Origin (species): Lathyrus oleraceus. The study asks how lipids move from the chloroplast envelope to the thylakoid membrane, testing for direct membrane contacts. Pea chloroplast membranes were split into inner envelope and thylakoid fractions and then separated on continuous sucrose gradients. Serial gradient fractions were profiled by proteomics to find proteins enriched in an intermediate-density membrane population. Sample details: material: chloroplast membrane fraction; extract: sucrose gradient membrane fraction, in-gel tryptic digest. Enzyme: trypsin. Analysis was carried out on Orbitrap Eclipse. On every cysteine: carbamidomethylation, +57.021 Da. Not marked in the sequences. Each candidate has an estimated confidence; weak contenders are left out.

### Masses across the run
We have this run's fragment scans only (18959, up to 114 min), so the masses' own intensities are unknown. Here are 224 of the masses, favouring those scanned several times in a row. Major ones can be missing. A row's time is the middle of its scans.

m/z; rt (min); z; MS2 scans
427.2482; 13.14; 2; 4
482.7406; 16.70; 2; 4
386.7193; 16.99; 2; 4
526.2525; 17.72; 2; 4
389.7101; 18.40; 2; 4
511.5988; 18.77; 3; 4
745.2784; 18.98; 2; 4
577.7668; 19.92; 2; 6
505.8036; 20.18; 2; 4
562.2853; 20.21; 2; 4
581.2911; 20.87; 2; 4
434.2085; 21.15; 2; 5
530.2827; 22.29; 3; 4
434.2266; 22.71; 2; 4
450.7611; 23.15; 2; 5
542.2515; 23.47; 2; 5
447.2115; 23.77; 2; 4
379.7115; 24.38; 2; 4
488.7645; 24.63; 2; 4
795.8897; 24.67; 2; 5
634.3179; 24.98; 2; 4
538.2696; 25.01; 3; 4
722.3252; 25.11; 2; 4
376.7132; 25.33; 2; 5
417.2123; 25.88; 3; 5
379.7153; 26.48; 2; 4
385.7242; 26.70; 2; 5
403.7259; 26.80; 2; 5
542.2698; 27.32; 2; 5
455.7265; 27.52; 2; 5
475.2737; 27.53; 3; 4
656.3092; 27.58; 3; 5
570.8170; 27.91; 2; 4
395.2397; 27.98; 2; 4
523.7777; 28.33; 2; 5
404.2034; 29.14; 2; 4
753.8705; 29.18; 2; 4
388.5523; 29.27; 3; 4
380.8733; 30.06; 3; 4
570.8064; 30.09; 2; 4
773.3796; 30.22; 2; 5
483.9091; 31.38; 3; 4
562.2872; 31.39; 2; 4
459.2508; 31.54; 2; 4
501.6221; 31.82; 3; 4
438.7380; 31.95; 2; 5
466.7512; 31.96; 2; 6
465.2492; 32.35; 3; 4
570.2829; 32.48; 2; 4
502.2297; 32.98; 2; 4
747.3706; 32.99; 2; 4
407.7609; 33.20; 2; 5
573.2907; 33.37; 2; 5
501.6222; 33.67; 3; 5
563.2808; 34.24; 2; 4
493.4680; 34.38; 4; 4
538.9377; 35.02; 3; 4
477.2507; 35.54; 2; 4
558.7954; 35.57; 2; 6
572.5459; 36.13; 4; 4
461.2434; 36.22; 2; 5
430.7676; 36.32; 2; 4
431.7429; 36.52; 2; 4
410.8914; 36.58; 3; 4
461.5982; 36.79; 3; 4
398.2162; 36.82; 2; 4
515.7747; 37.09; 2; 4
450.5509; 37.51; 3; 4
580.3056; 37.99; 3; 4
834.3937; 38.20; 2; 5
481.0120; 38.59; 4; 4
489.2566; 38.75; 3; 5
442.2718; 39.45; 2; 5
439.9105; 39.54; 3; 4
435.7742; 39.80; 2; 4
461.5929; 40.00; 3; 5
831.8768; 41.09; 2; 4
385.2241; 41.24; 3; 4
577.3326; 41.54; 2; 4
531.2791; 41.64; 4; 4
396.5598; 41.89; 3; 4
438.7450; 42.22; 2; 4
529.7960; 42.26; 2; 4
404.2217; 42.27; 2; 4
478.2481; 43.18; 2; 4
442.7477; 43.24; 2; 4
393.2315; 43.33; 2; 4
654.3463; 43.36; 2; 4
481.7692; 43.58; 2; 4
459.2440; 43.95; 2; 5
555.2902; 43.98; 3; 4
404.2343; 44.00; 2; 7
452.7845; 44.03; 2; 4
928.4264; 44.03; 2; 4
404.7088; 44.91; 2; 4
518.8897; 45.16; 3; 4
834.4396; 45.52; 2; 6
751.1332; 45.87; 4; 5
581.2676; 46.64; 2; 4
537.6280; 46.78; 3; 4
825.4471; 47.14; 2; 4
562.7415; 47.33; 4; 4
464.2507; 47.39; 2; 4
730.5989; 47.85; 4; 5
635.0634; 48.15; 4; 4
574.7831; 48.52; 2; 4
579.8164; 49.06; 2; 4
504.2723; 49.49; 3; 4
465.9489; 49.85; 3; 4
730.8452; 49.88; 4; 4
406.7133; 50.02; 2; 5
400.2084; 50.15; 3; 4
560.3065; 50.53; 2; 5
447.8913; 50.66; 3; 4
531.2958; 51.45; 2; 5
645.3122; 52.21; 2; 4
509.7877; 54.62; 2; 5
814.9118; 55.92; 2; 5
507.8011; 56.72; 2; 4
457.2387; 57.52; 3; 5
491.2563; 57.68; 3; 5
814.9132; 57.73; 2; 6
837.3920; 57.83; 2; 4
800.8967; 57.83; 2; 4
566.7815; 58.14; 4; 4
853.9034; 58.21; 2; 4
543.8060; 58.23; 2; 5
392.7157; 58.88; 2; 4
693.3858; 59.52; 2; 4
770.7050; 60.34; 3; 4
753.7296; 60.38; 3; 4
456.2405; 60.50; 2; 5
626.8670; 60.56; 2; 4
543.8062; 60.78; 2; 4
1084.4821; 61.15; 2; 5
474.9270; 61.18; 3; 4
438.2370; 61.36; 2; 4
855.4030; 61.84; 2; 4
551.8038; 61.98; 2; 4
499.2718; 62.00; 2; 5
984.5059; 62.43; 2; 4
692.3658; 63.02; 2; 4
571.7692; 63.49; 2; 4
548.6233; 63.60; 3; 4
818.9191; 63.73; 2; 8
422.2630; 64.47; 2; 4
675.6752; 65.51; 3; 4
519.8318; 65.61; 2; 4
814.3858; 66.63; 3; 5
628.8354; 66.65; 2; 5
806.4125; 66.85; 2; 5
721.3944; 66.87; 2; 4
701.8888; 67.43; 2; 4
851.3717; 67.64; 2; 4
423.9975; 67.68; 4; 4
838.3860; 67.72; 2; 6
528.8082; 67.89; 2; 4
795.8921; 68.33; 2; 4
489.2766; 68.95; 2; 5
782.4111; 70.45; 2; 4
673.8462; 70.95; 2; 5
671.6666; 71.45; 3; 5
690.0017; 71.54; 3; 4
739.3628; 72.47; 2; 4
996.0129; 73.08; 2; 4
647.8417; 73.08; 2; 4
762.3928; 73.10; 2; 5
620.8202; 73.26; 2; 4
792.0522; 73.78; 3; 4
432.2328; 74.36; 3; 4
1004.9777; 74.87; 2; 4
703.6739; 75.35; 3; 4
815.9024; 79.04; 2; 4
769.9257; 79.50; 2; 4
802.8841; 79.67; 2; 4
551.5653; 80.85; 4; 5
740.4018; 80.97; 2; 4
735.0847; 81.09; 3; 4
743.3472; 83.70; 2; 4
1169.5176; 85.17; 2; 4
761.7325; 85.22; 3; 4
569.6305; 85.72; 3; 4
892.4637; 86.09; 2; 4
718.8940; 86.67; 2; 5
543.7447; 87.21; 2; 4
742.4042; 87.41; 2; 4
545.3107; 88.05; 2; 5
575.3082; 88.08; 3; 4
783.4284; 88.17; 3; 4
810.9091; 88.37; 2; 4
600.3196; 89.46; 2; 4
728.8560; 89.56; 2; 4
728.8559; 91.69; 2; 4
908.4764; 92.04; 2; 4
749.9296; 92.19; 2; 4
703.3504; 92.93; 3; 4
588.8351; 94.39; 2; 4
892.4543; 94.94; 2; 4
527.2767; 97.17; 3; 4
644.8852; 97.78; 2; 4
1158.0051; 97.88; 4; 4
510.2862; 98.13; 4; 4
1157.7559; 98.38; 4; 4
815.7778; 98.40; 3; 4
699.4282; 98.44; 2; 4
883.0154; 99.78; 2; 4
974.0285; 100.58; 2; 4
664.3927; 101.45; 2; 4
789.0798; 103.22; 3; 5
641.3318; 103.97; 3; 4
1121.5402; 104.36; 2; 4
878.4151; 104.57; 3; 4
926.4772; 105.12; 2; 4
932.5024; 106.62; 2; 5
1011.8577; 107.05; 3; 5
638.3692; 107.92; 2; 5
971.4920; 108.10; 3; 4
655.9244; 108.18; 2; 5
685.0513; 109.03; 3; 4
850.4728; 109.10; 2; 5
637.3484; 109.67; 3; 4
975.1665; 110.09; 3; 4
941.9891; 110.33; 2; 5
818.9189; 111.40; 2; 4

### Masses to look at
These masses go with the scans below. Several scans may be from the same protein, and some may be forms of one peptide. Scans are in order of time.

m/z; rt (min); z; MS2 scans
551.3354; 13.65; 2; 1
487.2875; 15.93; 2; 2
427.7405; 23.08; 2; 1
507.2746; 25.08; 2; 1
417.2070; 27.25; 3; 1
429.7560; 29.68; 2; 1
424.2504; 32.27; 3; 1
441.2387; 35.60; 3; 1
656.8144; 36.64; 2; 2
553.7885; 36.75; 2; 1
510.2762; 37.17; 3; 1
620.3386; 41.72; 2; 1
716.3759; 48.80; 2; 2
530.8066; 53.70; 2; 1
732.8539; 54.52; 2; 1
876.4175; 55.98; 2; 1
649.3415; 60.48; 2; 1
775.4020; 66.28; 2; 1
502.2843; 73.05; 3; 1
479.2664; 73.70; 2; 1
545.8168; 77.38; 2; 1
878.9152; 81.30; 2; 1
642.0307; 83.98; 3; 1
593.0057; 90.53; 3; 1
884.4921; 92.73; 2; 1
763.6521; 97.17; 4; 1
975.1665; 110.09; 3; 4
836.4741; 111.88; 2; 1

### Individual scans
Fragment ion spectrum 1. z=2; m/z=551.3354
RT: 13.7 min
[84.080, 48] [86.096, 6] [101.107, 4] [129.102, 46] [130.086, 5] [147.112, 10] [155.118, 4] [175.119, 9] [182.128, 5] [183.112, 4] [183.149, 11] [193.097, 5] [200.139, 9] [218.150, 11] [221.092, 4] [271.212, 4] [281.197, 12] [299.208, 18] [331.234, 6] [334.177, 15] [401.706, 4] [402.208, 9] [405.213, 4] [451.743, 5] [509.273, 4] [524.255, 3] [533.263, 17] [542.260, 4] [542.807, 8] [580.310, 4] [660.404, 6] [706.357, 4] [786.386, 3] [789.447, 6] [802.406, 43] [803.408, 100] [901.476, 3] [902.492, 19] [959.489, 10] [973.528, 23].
Best candidate: KALEGALSGKK - very likely, 90%
From: Uncharacterized protein (KIW84_040119, A0A9D4X670)
Matched peaks: 84.080 K-NH3 immonium, 129.102 y1-H2O, 147.112 y1, 200.139 b2, 660.404 y7, 789.447 y8, 86.096 L/I immonium, 130.086 y1-NH3, 182.128 b2-H2O, 183.112 b2-NH3, 101.107 a1

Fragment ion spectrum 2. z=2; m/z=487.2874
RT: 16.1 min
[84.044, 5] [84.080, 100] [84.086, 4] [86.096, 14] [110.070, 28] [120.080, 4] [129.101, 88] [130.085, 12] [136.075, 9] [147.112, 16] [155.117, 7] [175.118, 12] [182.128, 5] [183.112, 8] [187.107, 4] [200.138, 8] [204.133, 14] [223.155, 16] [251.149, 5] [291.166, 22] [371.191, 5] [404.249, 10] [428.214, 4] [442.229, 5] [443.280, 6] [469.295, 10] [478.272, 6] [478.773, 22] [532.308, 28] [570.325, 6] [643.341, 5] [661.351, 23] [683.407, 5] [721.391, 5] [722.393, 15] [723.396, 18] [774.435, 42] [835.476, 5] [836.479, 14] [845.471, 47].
Compared with scan 1, the neutral mass is about 128.10 Da lighter. Recurring here: that scan's b2 and y1. Shifted by that mass: scan 1's y7 to 532.308 (y6 here), y8 to 661.351 (y7 here).
Best candidate: KALEGALSGK - near certain, 99%
From: Uncharacterized protein (KIW84_040119, A0A9D4X670)
Matched peaks: 84.080 K-NH3 immonium, 129.101 y1-H2O, 845.471 y9, 774.435 y8, 532.308 y6, 661.351 y7, 291.166 y3, 478.773 prec-NH3(2+), 147.112 y1, 204.133 y2, 86.096 L/I immonium, 130.085 y1-NH3, 404.249 y4, 200.138 b2, 183.112 b2-NH3, 570.325 b6, 371.191 internal ALEG, 683.407 b7, 182.128 b2-H2O, 643.341 y7-H2O, 84.044 E-H2O immonium, 187.107 y2-NH3

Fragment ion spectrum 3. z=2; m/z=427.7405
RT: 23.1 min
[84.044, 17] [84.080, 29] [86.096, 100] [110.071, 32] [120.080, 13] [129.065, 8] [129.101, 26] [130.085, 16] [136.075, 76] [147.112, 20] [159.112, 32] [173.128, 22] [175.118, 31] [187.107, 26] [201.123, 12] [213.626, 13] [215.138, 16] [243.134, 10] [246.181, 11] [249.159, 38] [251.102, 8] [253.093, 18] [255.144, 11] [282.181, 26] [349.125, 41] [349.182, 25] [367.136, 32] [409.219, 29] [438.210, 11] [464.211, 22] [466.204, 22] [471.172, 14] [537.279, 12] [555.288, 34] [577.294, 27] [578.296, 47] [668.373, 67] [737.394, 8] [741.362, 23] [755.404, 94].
Best candidate: VSLEPGPR - near certain, 99%
From: POTRA domain-containing protein (KIW84_053795, A0A9D4WTN7)
Matched peaks: 86.096 L/I immonium, 755.404 y7, 668.373 y6, 555.288 y5, 159.112 a2, 175.118 y1, 409.219 y4-NH3, 187.107 b2, 282.181 b3-H2O, 173.128 internal SL-CO, 84.044 E-H2O immonium, 215.138 internal LE-CO, 213.626 y4(2+), 201.123 internal SL, 537.279 y5-H2O, 255.144 y2-NH3, 243.134 internal LE, 737.394 y7-H2O

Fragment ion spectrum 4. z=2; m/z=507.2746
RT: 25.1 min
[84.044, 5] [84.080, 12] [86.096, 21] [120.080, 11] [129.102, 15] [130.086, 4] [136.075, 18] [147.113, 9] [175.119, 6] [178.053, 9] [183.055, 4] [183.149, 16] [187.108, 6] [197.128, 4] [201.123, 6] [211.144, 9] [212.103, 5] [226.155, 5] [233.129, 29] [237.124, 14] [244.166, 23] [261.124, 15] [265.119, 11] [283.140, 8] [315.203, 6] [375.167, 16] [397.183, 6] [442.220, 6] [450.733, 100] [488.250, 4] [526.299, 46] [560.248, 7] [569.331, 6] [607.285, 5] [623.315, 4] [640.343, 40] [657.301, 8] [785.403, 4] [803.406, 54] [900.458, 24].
Best candidate: LPYNPNAPK - near certain, 99%
From: RNase III domain-containing protein (KIW84_058077, A0A9D4X562)
Matched peaks: 450.733 y8(2+), 803.406 y7, 526.299 y5, 640.343 y6, 233.129 internal PY-CO, 900.458 y8, 244.166 y2, 86.096 L/I immonium, 136.075 Y immonium, 375.167 internal PYN, 183.149 a2, 129.102 y1-H2O, 261.124 internal PY, 84.080 K-NH3 immonium, 211.144 b2, 147.113 y1, 283.140 internal PNA, 657.301 internal PYNPNA, 442.220 y8-NH3(2+), 315.203 y3, 397.183 internal NPNA, 226.155 y2-H2O, 212.103 internal NP, 130.086 y1-NH3, 488.250 b4, 623.315 y6-NH3

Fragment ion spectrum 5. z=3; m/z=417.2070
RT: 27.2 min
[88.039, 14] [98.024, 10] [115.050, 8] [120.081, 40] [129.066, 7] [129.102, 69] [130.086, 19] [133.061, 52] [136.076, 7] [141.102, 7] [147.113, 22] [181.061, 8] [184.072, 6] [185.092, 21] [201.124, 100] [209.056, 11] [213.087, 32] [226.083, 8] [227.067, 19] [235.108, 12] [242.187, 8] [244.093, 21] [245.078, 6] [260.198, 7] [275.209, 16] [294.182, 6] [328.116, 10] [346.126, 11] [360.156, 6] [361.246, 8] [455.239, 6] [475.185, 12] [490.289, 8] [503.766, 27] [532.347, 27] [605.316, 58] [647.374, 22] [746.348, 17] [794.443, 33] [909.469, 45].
Best candidate: DQPDFDGSLKK - near certain, 99%
From: Uncharacterized protein (KIW84_040119, A0A9D4X670)
Matched peaks: 129.102 y1-H2O, 909.469 y8, 120.081 F immonium, 794.443 y7, 503.766 y9(2+), 532.347 y5, 147.113 y1, 647.374 y6, 244.093 b2, 227.067 b2-NH3, 130.086 y1-NH3, 275.209 y2, 88.039 a1, 475.185 internal PDFD, 226.083 b2-H2O, 455.239 y8(2+), 360.156 internal PDF

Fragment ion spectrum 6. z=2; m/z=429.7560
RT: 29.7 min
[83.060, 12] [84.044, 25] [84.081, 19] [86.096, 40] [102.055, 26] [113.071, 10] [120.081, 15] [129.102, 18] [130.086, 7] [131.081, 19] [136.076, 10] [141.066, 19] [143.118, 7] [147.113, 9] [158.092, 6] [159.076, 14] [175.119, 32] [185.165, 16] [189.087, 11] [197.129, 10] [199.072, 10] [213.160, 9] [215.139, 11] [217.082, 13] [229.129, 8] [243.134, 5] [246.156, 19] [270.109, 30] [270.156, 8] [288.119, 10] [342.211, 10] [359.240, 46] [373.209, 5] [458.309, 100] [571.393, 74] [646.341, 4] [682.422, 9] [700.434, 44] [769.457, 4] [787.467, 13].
Best candidate: ASEIVLAR - near certain, 99%
From: POTRA domain-containing protein (KIW84_053795, A0A9D4WTN7)
Matched peaks: 458.309 y4, 571.393 y5, 359.240 y3, 700.434 y6, 86.096 L/I immonium, 175.119 y1, 270.109 b3-H2O, 102.055 E immonium, 84.044 E-H2O immonium, 246.156 y2, 131.081 a2, 141.066 b2-H2O, 185.165 internal IV-CO, 159.076 b2, 217.082 internal SE, 787.467 y7, 215.139 internal EI-CO, 189.087 internal SE-CO, 199.072 internal SE-H2O, 342.211 y3-NH3, 288.119 b3, 213.160 internal IV, 682.422 y6-H2O, 229.129 y2-NH3, 158.092 y1-NH3, 243.134 internal EI, 769.457 y7-H2O

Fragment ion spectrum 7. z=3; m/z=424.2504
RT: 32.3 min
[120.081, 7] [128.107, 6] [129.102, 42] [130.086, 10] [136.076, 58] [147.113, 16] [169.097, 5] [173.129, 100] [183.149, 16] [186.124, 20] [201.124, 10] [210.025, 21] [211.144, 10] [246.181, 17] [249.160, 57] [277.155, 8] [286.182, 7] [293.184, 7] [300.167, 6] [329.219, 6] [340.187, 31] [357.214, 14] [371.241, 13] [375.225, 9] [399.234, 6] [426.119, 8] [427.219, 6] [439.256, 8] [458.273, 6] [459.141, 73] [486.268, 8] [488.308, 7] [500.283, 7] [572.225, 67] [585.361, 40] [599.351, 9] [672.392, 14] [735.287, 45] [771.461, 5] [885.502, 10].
Best candidate: SIGKNVSPIEVK - near certain, 99%
From: Photosystem I reaction center subunit II, chloroplastic (KIW84_046436, A0A9D4XR09)
Matched peaks: 173.129 a2, 129.102 y1-H2O, 585.361 y5, 340.187 internal PIE, 246.181 y2, 147.113 y1, 357.214 y3-H2O, 672.392 y6, 885.502 y8, 130.086 y1-NH3, 201.124 b2, 599.351 b6, 375.225 y3, 439.256 internal PIEV, 488.308 y4, 500.283 b5, 293.184 y5(2+), 427.219 internal SPIE, 300.167 internal GKN, 399.234 internal GKNV, 771.461 y7

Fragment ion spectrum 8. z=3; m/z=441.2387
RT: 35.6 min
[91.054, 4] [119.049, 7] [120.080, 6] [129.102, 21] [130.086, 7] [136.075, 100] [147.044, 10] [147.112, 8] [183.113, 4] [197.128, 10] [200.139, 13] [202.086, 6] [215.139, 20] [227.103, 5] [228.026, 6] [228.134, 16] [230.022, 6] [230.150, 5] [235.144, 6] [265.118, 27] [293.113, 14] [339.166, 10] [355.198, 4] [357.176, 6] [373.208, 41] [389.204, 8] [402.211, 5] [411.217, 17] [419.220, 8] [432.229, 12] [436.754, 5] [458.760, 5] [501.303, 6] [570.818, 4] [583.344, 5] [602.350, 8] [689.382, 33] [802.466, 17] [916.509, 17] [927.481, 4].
Best candidate: YEINLSTKPEK - near certain, 99%
From: threonine--tRNA ligase (KIW84_053043, A0A9D5AG57)
Matched peaks: 136.075 Y immonium, 373.208 y3, 689.382 y6, 265.118 a2, 129.102 y1-H2O, 916.509 y8, 802.466 y7, 228.134 internal IN, 293.113 b2, 200.139 internal IN-CO, 339.166 internal EIN-H2O, 602.350 y5, 147.112 y1, 130.086 y1-NH3, 357.176 internal EIN, 501.303 y4, 227.103 internal PE, 458.760 y8(2+), 230.150 internal TK, 570.818 y10-H2O(2+), 355.198 y3-H2O

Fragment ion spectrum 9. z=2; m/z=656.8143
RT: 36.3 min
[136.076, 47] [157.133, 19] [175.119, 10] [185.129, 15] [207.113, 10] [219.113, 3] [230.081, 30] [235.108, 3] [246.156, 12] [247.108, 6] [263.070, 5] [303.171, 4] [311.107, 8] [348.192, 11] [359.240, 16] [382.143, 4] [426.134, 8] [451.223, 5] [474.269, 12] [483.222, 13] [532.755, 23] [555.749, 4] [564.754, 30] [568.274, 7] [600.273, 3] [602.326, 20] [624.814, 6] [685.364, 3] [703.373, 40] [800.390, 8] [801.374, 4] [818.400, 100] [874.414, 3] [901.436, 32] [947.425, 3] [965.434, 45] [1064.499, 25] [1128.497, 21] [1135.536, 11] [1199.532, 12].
Best candidate: IAYM[+15.9949]DTQDIAR - near certain, 99%
From: NmrA-like domain-containing protein (KIW84_050015, A0A9D4WIR4)
Matched peaks: 818.400 y7, 136.076 Y immonium, 965.434 y8, 703.373 y6, 901.436 y8-CH4SO, 564.754 y9(2+), 1064.499 y9-CH4SO, 532.755 y9-CH4SO(2+), 1128.497 y9, 602.326 y5, 157.133 a2, 359.240 y3, 185.129 b2, 483.222 y8(2+), 246.156 y2, 1199.532 y10, 474.269 y4, 348.192 b3, 1135.536 y10-CH4SO, 207.113 internal AY-CO, 175.119 y1, 311.107 internal YM[+15.9949], 426.134 internal YM[+15.9949]D, 800.390 y7-H2O, 568.274 y10-CH4SO(2+), 624.814 prec-CH4SO(2+), 263.070 internal M[+15.9949]D, 451.223 y8-CH4SO(2+), 801.374 y7-NH3, 555.749 y9-H2O(2+), 382.143 internal AYM[+15.9949], 600.273 y10(2+), 685.364 y6-H2O, 947.425 y8-H2O, 235.108 internal AY

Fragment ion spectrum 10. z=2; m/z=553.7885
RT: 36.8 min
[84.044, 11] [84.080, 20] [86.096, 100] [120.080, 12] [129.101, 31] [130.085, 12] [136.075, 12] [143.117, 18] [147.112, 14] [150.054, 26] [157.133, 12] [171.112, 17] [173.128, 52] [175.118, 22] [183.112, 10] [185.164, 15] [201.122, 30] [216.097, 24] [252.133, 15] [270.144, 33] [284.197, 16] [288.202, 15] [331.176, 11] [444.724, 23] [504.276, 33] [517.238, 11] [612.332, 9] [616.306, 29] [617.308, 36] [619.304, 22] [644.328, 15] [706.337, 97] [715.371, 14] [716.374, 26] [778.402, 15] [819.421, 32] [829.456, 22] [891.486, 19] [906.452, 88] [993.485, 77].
Best candidate: ISSLSDSELR - near certain, 99%
From: a variant or close relative of Protein translocase subunit SecA, chloroplastic (SecA, Q41062)
Matched peaks: 86.096 L/I immonium, 706.337 y6, 906.452 y8, 993.485 y9, 173.128 a2, 270.144 b3-H2O, 504.276 y4, 819.421 y7, 201.122 b2, 444.724 y8-H2O(2+), 619.304 y5, 175.118 y1, 288.202 y2, 84.044 E-H2O immonium, 183.112 b2-H2O

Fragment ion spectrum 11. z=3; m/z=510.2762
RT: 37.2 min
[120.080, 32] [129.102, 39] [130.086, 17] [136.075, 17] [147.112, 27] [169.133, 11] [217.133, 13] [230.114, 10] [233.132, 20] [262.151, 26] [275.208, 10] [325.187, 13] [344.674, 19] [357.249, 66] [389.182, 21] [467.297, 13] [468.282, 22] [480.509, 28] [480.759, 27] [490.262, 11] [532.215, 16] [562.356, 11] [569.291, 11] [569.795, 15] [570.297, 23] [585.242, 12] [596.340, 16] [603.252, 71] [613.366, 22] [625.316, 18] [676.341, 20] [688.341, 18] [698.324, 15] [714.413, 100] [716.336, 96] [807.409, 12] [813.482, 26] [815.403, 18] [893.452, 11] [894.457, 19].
Best candidate: SSGHYALVTQQPLK - near certain, 99%
From: DNA-directed RNA polymerase subunit beta (rpoB, D5MAK7)
Matched peaks: 714.413 y6, 716.336 b7, 603.252 b6, 357.249 y3, 129.102 y1-H2O, 147.112 y1, 813.482 y7, 613.366 y5, 468.282 y4-NH3, 688.341 a7, 815.403 b8, 136.075 Y immonium, 130.086 y1-NH3, 532.215 b5, 596.340 y5-NH3, 698.324 b7-H2O, 467.297 y4-H2O, 585.242 b6-H2O, 230.114 internal TQ

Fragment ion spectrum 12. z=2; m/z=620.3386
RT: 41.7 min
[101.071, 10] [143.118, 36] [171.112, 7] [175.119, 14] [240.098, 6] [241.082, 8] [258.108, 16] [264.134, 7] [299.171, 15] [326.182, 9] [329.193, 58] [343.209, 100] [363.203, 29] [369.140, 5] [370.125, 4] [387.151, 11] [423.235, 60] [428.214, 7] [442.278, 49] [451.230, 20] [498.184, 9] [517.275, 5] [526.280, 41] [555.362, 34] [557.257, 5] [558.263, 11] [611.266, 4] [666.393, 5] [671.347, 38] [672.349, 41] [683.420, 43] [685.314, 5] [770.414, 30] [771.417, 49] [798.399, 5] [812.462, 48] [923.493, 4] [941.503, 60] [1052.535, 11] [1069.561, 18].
Best candidate: GIQEEQIVPAR - near certain, 99%
From: DNA-directed RNA polymerase subunit beta (rpoB, D5MAK7)
Matched peaks: 343.209 y3, 941.503 y8, 442.278 y4, 812.462 y7, 683.420 y6, 526.280 y9-H2O(2+), 143.118 a2, 555.362 y5, 1069.561 y9, 258.108 internal QE, 299.171 b3, 175.119 y1, 387.151 internal QEE, 1052.535 y9-NH3, 101.071 Q immonium, 326.182 y3-NH3, 171.112 b2, 428.214 b4, 240.098 internal QE-H2O, 666.393 y6-NH3, 369.140 internal QEE-H2O, 557.257 b5, 798.399 b7, 685.314 b6, 923.493 y8-H2O

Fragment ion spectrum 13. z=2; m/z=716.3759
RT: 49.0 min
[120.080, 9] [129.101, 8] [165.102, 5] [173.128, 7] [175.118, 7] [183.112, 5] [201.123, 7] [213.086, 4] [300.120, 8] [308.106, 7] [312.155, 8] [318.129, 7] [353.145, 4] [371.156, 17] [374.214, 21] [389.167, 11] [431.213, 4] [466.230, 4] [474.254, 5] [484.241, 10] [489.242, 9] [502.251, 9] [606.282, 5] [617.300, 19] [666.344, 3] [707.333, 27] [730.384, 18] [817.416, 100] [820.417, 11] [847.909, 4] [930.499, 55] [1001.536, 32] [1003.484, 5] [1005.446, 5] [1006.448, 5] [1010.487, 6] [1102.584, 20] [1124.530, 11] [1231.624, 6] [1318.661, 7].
Best candidate: ISETAISLQDGAAR - near certain, 99%
From: K(+) efflux antiporter 2 (KIW84_045189, A0A9D4XHX9)
Matched peaks: 817.416 y8, 930.499 y9, 1001.536 y10, 374.214 y4, 1102.584 y11, 617.300 y6, 730.384 y7, 389.167 internal SETA, 484.241 b5-H2O, 502.251 b5, 489.242 y5, 300.120 internal SET-H2O, 312.155 b3-H2O, 175.118 y1, 1318.661 y13, 318.129 internal SET, 201.123 b2, 173.128 a2, 1231.624 y12, 183.112 b2-H2O, 474.254 a5, 431.213 b4

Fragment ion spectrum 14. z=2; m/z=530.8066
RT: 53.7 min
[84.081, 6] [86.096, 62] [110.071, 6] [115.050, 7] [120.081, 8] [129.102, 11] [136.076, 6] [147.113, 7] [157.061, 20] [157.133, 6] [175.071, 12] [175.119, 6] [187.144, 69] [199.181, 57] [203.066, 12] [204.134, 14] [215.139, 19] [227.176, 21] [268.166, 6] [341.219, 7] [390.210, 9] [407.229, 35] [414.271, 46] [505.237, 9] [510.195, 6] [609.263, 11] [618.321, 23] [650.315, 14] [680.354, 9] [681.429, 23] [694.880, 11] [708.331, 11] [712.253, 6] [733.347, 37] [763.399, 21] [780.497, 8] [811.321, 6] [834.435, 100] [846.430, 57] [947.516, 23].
Best candidate: ILALNEPYK - near certain, 99%
From: threonine--tRNA ligase (KIW84_053043, A0A9D5AG57)
Matched peaks: 834.435 y7, 86.096 L/I immonium, 199.181 a2, 407.229 y3, 947.516 y8, 763.399 y6, 227.176 b2, 650.315 y5, 129.102 y1-H2O, 147.113 y1, 84.081 K-NH3 immonium, 136.076 Y immonium
Looks chimeric with: TLLDIDNTR, charge 2, m/z 530.79; its peaks: 175.119 y1, 215.139 b2, 390.210 y3, 505.237 y4, 618.321 y5, 733.347 y6, 846.430 y7

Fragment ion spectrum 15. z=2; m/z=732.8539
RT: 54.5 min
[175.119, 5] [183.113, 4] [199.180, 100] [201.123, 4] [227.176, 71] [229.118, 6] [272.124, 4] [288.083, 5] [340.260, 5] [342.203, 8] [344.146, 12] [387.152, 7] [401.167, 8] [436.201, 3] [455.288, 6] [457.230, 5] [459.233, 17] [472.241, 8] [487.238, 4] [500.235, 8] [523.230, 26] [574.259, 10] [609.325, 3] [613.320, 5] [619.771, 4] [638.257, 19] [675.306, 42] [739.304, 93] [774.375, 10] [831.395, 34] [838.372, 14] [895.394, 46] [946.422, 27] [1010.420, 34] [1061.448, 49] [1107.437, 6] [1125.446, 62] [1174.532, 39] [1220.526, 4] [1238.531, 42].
Best candidate: LLLDDGVTDSNM[+15.9949]R - near certain, 99%
From: mTERF protein (KIW84_014277, A0A9D5BMJ9)
Matched peaks: 199.180 a2, 739.304 y6, 227.176 b2, 1125.446 y10, 1061.448 y10-CH4SO, 895.394 y8, 1238.531 y11, 675.306 y6-CH4SO, 1174.532 y11-CH4SO, 1010.420 y9, 831.395 y8-CH4SO, 946.422 y9-CH4SO, 523.230 y4, 638.257 y5, 459.233 y4-CH4SO, 838.372 y7, 344.146 internal LDD, 774.375 y7-CH4SO, 574.259 y5-CH4SO, 401.167 internal LDDG, 342.203 internal LLD, 387.152 internal DDGV, 455.288 b4, 229.118 internal LD, 1107.437 y10-H2O, 457.230 internal LLDD, 288.083 internal DDG, 340.260 b3, 175.119 y1, 201.123 internal VT, 272.124 internal DGV, 619.771 y11(2+), 1220.526 y11-H2O, 183.113 internal VT-H2O, 609.325 b6-H2O, 436.201 y3

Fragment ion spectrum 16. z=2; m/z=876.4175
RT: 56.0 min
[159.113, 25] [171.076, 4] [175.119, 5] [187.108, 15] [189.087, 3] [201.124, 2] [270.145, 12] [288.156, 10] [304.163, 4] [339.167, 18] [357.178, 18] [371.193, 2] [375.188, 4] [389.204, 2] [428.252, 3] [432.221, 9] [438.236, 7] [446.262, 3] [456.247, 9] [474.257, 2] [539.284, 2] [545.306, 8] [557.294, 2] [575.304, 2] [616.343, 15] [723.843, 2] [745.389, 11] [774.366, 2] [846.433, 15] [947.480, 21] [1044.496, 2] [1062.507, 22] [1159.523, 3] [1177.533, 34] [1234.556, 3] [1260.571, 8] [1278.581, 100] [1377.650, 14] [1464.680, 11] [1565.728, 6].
Best candidate: SVTSVTDDTTEALQER - near certain, 99%
From: K(+) efflux antiporter 2 (KIW84_045189, A0A9D4XHX9)
Matched peaks: 1278.581 y11, 1177.533 y10, 159.113 a2, 1062.507 y9, 947.480 y8, 357.178 b4-H2O, 187.108 b2, 846.433 y7, 616.343 y5, 1377.650 y12, 270.145 b3-H2O, 1464.680 y13, 745.389 y6, 288.156 b3, 432.221 y3, 456.247 b5-H2O, 545.306 y4, 1260.571 y11-H2O, 1565.728 y14, 175.119 y1, 304.163 y2, 171.076 internal TS-H2O, 375.188 b4, 189.087 internal TS, 1159.523 y10-H2O, 446.262 a5, 201.124 internal VT, 389.204 internal TSVT, 774.366 y14-H2O(2+), 1044.496 y9-H2O, 371.193 internal LQE, 723.843 y13-H2O(2+), 575.304 b6, 557.294 b6-H2O, 474.257 b5

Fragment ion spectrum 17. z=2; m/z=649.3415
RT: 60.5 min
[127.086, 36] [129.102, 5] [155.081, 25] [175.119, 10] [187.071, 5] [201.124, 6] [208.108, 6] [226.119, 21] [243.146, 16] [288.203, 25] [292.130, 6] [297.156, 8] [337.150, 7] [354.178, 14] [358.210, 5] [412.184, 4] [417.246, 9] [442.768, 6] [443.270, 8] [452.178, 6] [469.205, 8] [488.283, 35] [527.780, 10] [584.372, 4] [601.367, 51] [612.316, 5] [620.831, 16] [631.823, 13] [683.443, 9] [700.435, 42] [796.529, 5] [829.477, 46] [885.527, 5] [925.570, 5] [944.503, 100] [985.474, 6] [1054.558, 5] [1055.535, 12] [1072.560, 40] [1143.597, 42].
Best candidate: GPAQDEVIAELR - near certain, 99%
From: Protein translocase subunit SecA, chloroplastic (SecA, Q41062)
Matched peaks: 944.503 y8, 601.367 y5, 829.477 y7, 1143.597 y10, 700.435 y6, 1072.560 y9, 127.086 a2, 488.283 y4, 288.203 y2, 155.081 b2, 226.119 b3, 620.831 y11(2+), 354.178 b4, 1055.535 y9-NH3, 175.119 y1, 527.780 y9-H2O(2+), 417.246 y3, 469.205 b5, 297.156 internal PAQ, 337.150 b4-NH3, 452.178 b5-NH3, 208.108 b3-H2O, 1054.558 y9-H2O, 612.316 y11-NH3(2+), 412.184 internal PAQD
Looks chimeric with: GEGEEIVLINPK, charge 2, m/z 649.35; its peaks: 187.071 b2, 358.210 y3, 683.443 y6, 796.529 y7, 925.570 y8

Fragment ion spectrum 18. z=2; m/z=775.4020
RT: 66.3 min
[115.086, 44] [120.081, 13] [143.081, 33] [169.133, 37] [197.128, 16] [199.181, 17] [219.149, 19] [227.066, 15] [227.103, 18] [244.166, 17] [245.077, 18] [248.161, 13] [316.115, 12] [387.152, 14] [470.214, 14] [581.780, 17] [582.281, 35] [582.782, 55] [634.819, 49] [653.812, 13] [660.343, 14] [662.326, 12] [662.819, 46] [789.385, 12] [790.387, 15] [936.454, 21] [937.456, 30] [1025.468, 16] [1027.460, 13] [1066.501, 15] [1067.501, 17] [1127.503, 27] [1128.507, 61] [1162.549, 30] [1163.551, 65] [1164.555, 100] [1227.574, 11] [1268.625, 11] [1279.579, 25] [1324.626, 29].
Best candidate: ILPVTDAQLEYCK - very likely, 90%
From: threonine--tRNA ligase (KIW84_053043, A0A9D5AG57)
Matched peaks: 1127.503 y9, 199.181 a2, 470.214 y3, 653.812 y11-NH3(2+), 662.326 y11(2+)

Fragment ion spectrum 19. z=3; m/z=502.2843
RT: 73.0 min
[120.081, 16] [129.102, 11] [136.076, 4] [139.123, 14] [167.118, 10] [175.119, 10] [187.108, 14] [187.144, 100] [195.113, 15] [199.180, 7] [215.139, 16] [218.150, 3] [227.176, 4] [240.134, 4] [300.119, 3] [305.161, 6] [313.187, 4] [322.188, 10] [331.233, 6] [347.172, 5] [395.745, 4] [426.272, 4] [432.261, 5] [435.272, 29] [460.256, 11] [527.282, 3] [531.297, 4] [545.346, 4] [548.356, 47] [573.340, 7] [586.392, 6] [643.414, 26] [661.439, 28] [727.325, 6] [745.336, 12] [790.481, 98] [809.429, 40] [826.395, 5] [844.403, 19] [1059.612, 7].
Best candidate: TSEKPDSVILIFR - near certain, 99%
From: mTERF protein (KIW84_014277, A0A9D5BMJ9)
Matched peaks: 548.356 y4, 435.272 y3, 661.439 y5, 844.403 b8, 120.081 F immonium, 745.336 b7, 175.119 y1, 322.188 y2, 1059.612 y9, 727.325 b7-H2O, 305.161 y2-NH3, 826.395 b8-H2O, 527.282 b10-NH3(2+), 300.119 b3-H2O
Looks chimeric with: TIFGAALIAK, charge 2, m/z 502.81; its peaks: 215.139 b2, 218.150 y2, 331.233 y3, 586.392 y6, 643.414 y7, 790.481 y8

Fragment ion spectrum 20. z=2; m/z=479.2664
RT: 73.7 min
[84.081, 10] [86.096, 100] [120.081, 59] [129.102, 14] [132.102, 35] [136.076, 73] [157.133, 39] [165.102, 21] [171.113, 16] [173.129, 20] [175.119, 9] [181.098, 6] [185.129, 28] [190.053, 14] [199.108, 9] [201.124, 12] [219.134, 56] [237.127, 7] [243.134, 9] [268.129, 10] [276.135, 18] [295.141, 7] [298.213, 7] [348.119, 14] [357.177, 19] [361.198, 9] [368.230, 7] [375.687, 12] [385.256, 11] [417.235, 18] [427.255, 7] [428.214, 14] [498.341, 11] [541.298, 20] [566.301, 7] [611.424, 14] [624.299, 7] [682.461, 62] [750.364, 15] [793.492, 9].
Best candidate: LAIENPTSL - near certain, 99%
From: threonine--tRNA ligase (KIW84_053043, A0A9D5AG57)
Matched peaks: 86.096 L/I immonium, 219.134 y2, 157.133 a2, 132.102 y1, 185.129 b2, 541.298 b5, 357.177 internal IEN, 417.235 y4, 428.214 internal AIEN, 201.124 y2-H2O, 427.255 b4, 298.213 b3
Looks chimeric with: FQAILPLR, charge 2, m/z 479.30; its peaks: 175.119 y1, 276.135 b2, 385.256 y3, 498.341 y4, 611.424 y5, 682.461 y6

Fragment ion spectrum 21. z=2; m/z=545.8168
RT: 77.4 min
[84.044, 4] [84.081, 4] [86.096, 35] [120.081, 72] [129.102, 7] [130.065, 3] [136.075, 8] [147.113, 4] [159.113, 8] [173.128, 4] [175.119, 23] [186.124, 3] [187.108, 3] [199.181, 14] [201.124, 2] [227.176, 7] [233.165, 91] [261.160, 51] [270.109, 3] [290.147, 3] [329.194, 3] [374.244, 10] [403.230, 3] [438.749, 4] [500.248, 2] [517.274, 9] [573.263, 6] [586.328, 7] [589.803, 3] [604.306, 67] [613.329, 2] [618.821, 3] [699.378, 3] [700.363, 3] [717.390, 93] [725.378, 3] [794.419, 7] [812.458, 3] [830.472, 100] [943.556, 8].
Best candidate: FLILSNIDR - near certain, 99%
From: Protein translocase subunit SecA, chloroplastic (SecA, Q41062)
Matched peaks: 830.472 y7, 717.390 y6, 233.165 a2, 120.081 F immonium, 604.306 y5, 261.160 b2, 86.096 L/I immonium, 175.119 y1, 199.181 internal LI-CO, 374.244 b3, 517.274 y4, 943.556 y8, 227.176 internal LI, 173.128 internal LS-CO, 699.378 y6-H2O, 700.363 y6-NH3, 290.147 y2, 403.230 y3, 812.458 y7-H2O, 500.248 y4-NH3, 201.124 internal LS

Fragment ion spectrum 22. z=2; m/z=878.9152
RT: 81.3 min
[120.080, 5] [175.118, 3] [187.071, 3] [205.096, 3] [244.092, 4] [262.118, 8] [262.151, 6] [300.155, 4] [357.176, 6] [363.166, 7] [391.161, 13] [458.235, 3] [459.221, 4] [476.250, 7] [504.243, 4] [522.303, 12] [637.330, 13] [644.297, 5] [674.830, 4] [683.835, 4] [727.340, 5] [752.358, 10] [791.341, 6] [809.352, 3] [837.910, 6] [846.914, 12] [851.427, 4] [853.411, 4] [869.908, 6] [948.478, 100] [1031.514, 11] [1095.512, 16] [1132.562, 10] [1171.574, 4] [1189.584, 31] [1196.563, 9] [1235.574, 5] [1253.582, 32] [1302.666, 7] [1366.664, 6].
Best candidate: FGGELGTM[+15.9949]PVDDFISR - near certain, 99%
From: threonine--tRNA ligase (KIW84_053043, A0A9D5AG57)
Matched peaks: 948.478 y8, 1253.582 y11, 1189.584 y11-CH4SO, 1095.512 y9, 637.330 y5, 391.161 b4, 522.303 y4, 846.914 prec-CH4SO(2+), 1031.514 y9-CH4SO, 752.358 y6, 1132.562 y10-CH4SO, 1196.563 y10, 262.118 b3, 363.166 a4, 476.250 a5, 1302.666 y12-CH4SO, 1366.664 y12, 262.151 y2, 357.176 internal GGEL, 791.341 b8-H2O, 869.908 prec-H2O(2+), 1235.574 y11-H2O, 120.080 F immonium, 644.297 b7-H2O, 244.092 internal GGE, 504.243 b5, 300.155 internal GEL, 674.830 y12-H2O(2+), 683.835 y12(2+), 851.427 y7, 205.096 b2, 187.071 internal GE, 809.352 b8, 175.118 y1

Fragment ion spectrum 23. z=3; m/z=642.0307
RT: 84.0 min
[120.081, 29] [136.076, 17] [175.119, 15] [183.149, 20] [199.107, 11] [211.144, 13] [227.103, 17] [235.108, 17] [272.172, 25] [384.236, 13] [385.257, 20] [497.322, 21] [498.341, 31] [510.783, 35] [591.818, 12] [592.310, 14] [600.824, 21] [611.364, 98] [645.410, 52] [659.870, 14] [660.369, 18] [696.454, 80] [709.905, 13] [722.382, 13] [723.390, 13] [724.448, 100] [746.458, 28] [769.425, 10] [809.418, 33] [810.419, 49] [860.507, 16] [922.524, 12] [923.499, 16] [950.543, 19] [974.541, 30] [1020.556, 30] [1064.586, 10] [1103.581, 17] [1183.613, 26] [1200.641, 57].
Best candidate: RLNINIPENNTFLLPR - near certain, 99%
From: DNA-directed RNA polymerase subunit beta (rpoB, D5MAK7)
Matched peaks: 724.448 b6, 611.364 b5, 696.454 a6, 1200.641 y10, 645.410 y5, 498.341 y4, 974.541 y8, 120.081 F immonium, 746.458 y6, 1183.613 y10-NH3, 272.172 y2, 600.824 y10(2+), 497.322 b4, 183.149 internal IP-CO, 385.257 y3, 950.543 b8, 227.103 internal PE, 1103.581 y9, 860.507 y7, 175.119 y1, 592.310 y10-NH3(2+), 384.236 b3, 211.144 internal IP, 591.818 y10-H2O(2+), 199.107 internal PE-CO, 1064.586 b9

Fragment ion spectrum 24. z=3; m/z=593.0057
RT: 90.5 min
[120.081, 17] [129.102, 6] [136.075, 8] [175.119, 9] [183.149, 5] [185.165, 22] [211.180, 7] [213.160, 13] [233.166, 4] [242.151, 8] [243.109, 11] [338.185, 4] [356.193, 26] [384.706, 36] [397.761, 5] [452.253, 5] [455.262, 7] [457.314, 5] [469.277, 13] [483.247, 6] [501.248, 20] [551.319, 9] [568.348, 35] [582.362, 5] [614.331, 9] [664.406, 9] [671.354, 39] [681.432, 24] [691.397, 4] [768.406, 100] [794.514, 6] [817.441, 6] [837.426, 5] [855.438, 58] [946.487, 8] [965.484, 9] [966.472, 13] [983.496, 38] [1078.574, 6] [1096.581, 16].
Best candidate: IVINQILQSPGIYYR - near certain, 99%
From: DNA-directed RNA polymerase subunit beta (rpoB, D5MAK7)
Matched peaks: 768.406 y6, 855.438 y7, 671.354 y5, 983.496 y8, 384.706 y6(2+), 568.348 b5, 356.193 internal INQ, 681.432 b6, 185.165 a2, 501.248 y3, 1096.581 y9, 469.277 internal INQI, 213.160 b2, 966.472 y8-NH3, 243.109 internal NQ, 965.484 y8-H2O, 551.319 b5-NH3, 175.119 y1, 664.406 b6-NH3, 614.331 y4, 136.075 Y immonium, 242.151 internal QI, 455.262 internal VINQ, 483.247 y8-H2O(2+), 1078.574 y9-H2O, 794.514 b7, 837.426 y7-H2O, 338.185 y2

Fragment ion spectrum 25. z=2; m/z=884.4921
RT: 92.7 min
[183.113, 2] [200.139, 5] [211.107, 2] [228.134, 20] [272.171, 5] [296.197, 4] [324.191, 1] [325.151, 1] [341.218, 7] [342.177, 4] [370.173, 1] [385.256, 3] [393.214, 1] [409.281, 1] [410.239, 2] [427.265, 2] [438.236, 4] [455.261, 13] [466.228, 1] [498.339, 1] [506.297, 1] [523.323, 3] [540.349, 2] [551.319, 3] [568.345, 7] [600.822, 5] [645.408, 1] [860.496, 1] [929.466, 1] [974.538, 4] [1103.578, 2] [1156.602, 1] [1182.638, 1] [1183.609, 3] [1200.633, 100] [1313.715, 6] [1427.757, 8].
Compared with scan 23, this peptide measures about 156.10 Da lighter. Recurring here: that scan's y3, y4, y5, y7, y8, y9, y10 and y10(2+). Moved by the same mass: scan 23's b3 to 228.134 (b2 here), b4 to 341.218 (b3 here), b5 to 455.261 (b4 here), b6 to 568.345 (b5 here).
Best candidate: LNINIPENNTFLLPR - near certain, 99%
From: DNA-directed RNA polymerase subunit beta (rpoB, D5MAK7)
Matched peaks: 1200.633 y10, 228.134 b2, 455.261 b4, 1427.757 y12, 341.218 b3, 568.345 b5, 1313.715 y11, 272.171 y2, 600.822 y10(2+), 200.139 a2, 974.538 y8, 342.177 internal NIN, 438.236 b4-NH3, 551.319 b5-NH3, 1183.609 y10-NH3, 385.256 y3, 540.349 a5, 211.107 b2-NH3, 1103.578 y9, 427.265 a4, 1182.638 y10-H2O, 498.339 y4, 860.496 y7, 324.191 b3-NH3, 645.408 y5

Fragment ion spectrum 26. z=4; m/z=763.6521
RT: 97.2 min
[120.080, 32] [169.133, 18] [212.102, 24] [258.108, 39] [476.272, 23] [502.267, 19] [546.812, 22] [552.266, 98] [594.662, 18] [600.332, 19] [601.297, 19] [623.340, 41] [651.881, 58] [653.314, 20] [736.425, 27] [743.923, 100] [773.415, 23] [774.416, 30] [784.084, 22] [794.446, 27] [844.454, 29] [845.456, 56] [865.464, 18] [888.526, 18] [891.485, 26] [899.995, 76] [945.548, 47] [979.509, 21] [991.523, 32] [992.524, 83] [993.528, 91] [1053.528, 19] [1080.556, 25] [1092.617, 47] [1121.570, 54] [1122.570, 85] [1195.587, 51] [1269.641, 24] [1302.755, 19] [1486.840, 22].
Best candidate: EAPVGFTPPELDPNTPSPIFGGSTGGLLRK - very likely, 90%
From: Photosystem I reaction center subunit II, chloroplastic (KIW84_046436, A0A9D4XR09)
Matched peaks: 743.923 y15(2+), 552.266 internal PPELD, 899.995 y18(2+), 651.881 y13(2+), 1092.617 y11, 945.548 y10, 120.080 F immonium, 794.446 y16(2+), 891.485 y18-NH3(2+), 546.812 y11(2+), 1486.840 y15, 784.084 y23(3+), 600.332 y18(3+), 601.297 b6, 1302.755 y13, 502.267 internal PVGFT, 888.526 y9
Looks chimeric with: ADAFEFADQILER, charge 2, m/z 762.87; its peaks: 258.108 b3, 773.415 y6, 844.454 y7, 991.523 y8

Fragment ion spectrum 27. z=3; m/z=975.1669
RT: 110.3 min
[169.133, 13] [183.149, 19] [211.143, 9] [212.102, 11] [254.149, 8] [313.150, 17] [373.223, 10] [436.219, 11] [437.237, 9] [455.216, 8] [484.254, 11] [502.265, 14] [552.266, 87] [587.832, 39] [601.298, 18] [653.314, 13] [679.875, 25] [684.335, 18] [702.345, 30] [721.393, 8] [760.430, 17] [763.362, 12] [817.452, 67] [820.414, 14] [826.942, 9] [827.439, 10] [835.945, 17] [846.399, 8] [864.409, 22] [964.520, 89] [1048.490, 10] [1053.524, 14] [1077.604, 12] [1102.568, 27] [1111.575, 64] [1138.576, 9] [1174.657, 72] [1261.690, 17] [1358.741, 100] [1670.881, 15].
Compared with scan 26, the neutral mass is about 128.10 Da lighter. Recurring here: that scan's b6. Shifted by that mass, divided by the ion's charge: scan 26's y9 to 760.430 (y8 here), y10 to 817.452 (y9 here), y11 to 964.520 (y10 here), y13 to 1174.657 (y12 here), y13(2+) to 587.832 (y12(2+) here).
Best candidate: EAPVGFTPPELDPNTPSPIFGGSTGGLLR - very likely, 90%
From: Photosystem I reaction center subunit II, chloroplastic (KIW84_046436, A0A9D4XR09)
Matched peaks: 1358.741 y14, 964.520 y10, 552.266 internal PPELD, 1174.657 y12, 817.452 y9, 1111.575 y22(2+), 587.832 y12(2+), 702.345 b7, 1102.568 y22-H2O(2+), 679.875 y14(2+), 183.149 internal PI-CO, 684.335 b7-H2O, 601.298 b6, 760.430 y8, 313.150 internal PNT, 835.945 y17(2+), 1261.690 y13, 1670.881 y17, 502.265 internal PVGFT, 1077.604 y11, 212.102 internal PN, 436.219 b5-H2O, 827.439 y17-NH3(2+), 437.237 internal PPEL, 211.143 internal PI, 826.942 y17-H2O(2+), 1138.576 b11, 254.149 internal PVG, 721.393 y15-H2O(2+), 455.216 internal PELD

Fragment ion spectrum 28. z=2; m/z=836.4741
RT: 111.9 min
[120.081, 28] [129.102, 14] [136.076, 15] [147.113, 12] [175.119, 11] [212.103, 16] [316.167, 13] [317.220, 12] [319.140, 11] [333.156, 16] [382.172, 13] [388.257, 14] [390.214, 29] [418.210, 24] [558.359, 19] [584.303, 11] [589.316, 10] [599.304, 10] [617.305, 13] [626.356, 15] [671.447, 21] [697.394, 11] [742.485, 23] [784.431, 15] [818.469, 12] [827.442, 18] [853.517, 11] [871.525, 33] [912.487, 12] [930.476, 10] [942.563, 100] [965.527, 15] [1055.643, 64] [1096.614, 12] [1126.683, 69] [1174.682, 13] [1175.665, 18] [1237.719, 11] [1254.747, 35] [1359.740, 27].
Best candidate: GGVGFQAIAEALGLAAVK - near certain, 99%
From: K(+) efflux antiporter 2 (KIW84_045189, A0A9D4XHX9)
Matched peaks: 942.563 y10, 1126.683 y12, 1055.643 y11, 1254.747 y13, 871.525 y9, 390.214 a5, 120.081 F immonium, 418.210 b5, 742.485 y8, 671.447 y7, 558.359 y6, 333.156 internal GFQ, 388.257 y4, 129.102 y1-H2O, 617.305 b7, 147.113 y1, 317.220 y3, 1237.719 y13-NH3, 853.517 y9-H2O, 930.476 b10

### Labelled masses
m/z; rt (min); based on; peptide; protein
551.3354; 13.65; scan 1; KALEGALSGKK; Uncharacterized protein (A0A9D4X670)
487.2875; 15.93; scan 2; KALEGALSGK; Uncharacterized protein (A0A9D4X670)
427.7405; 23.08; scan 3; VSLEPGPR; POTRA domain-containing protein (A0A9D4WTN7)
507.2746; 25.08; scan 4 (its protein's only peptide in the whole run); LPYNPNAPK; RNase III domain-containing protein (A0A9D4X562) (rests on one peptide)
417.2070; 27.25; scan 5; DQPDFDGSLKK; Uncharacterized protein (A0A9D4X670)
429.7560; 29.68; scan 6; ASEIVLAR; POTRA domain-containing protein (A0A9D4WTN7)
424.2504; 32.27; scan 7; SIGKNVSPIEVK; Photosystem I reaction center subunit II, chloroplastic (A0A9D4XR09)
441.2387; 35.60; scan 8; YEINLSTKPEK; threonine--tRNA ligase (A0A9D5AG57)
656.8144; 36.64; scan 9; IAYM[+15.9949]DTQDIAR; NmrA-like domain-containing protein (A0A9D4WIR4)
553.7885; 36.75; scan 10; ISSLSDSELR; a variant or close relative of SecA
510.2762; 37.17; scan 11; SSGHYALVTQQPLK; rpoB
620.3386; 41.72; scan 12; GIQEEQIVPAR; rpoB
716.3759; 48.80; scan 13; ISETAISLQDGAAR; K(+) efflux antiporter 2 (A0A9D4XHX9)
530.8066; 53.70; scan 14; ILALNEPYK; threonine--tRNA ligase (A0A9D5AG57)
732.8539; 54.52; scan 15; LLLDDGVTDSNM[+15.9949]R; mTERF protein (A0A9D5BMJ9)
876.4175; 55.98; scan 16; SVTSVTDDTTEALQER; K(+) efflux antiporter 2 (A0A9D4XHX9)
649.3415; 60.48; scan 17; GPAQDEVIAELR; SecA
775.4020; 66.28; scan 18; ILPVTDAQLEYCK; threonine--tRNA ligase (A0A9D5AG57)
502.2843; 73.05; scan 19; TSEKPDSVILIFR; mTERF protein (A0A9D5BMJ9)
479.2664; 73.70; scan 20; LAIENPTSL; threonine--tRNA ligase (A0A9D5AG57)
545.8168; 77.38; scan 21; FLILSNIDR; SecA
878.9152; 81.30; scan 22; FGGELGTM[+15.9949]PVDDFISR; threonine--tRNA ligase (A0A9D5AG57)
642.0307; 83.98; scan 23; RLNINIPENNTFLLPR; rpoB
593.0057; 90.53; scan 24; IVINQILQSPGIYYR; rpoB
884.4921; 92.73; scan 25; LNINIPENNTFLLPR; rpoB
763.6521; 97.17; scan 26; EAPVGFTPPELDPNTPSPIFGGSTGGLLRK; Photosystem I reaction center subunit II, chloroplastic (A0A9D4XR09)
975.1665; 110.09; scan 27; EAPVGFTPPELDPNTPSPIFGGSTGGLLR; Photosystem I reaction center subunit II, chloroplastic (A0A9D4XR09)
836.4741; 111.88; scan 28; GGVGFQAIAEALGLAAVK; K(+) efflux antiporter 2 (A0A9D4XHX9)

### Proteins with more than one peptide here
- Scans 1, 2 and 5: 3 peptides of Uncharacterized protein (KIW84_040119, A0A9D4X670). These scans cover residues 66-76 and 182-192 of its 211 residues.
- Scans 3 and 6: 2 peptides of POTRA domain-containing protein (KIW84_053795, A0A9D4WTN7). These scans cover residues 115-122 and 134-141 of its 531 residues.
- Scans 7, 26 and 27: 3 peptides of Photosystem I reaction center subunit II, chloroplastic (KIW84_046436, A0A9D4XR09). These scans cover residues 60-89 and 186-197 of its 220 residues.
- Scans 8, 14, 18, 20 and 22: 5 peptides of threonine--tRNA ligase (KIW84_053043, A0A9D5AG57). These scans cover residues 162-170, 433-443, 561-573, 628-643 and 646-654 of its 654 residues.
- Scans 10, 17 and 21: 3 peptides of Protein translocase subunit SecA, chloroplastic (SecA, Q41062) or of its close relatives.
- Scans 11, 12, 23, 24 and 25: 5 peptides of DNA-directed RNA polymerase subunit beta (rpoB, D5MAK7). These scans cover residues 121-135, 269-284, 490-500 and 962-975 of its 1070 residues.
- Scans 13, 16 and 28: 3 peptides of K(+) efflux antiporter 2 (KIW84_045189, A0A9D4XHX9). These scans cover residues 154-167, 333-348 and 747-764 of its 1171 residues.
- Scans 15 and 19: 2 peptides of mTERF protein (KIW84_014277, A0A9D5BMJ9). These scans cover residues 80-92 and 195-207 of its 396 residues.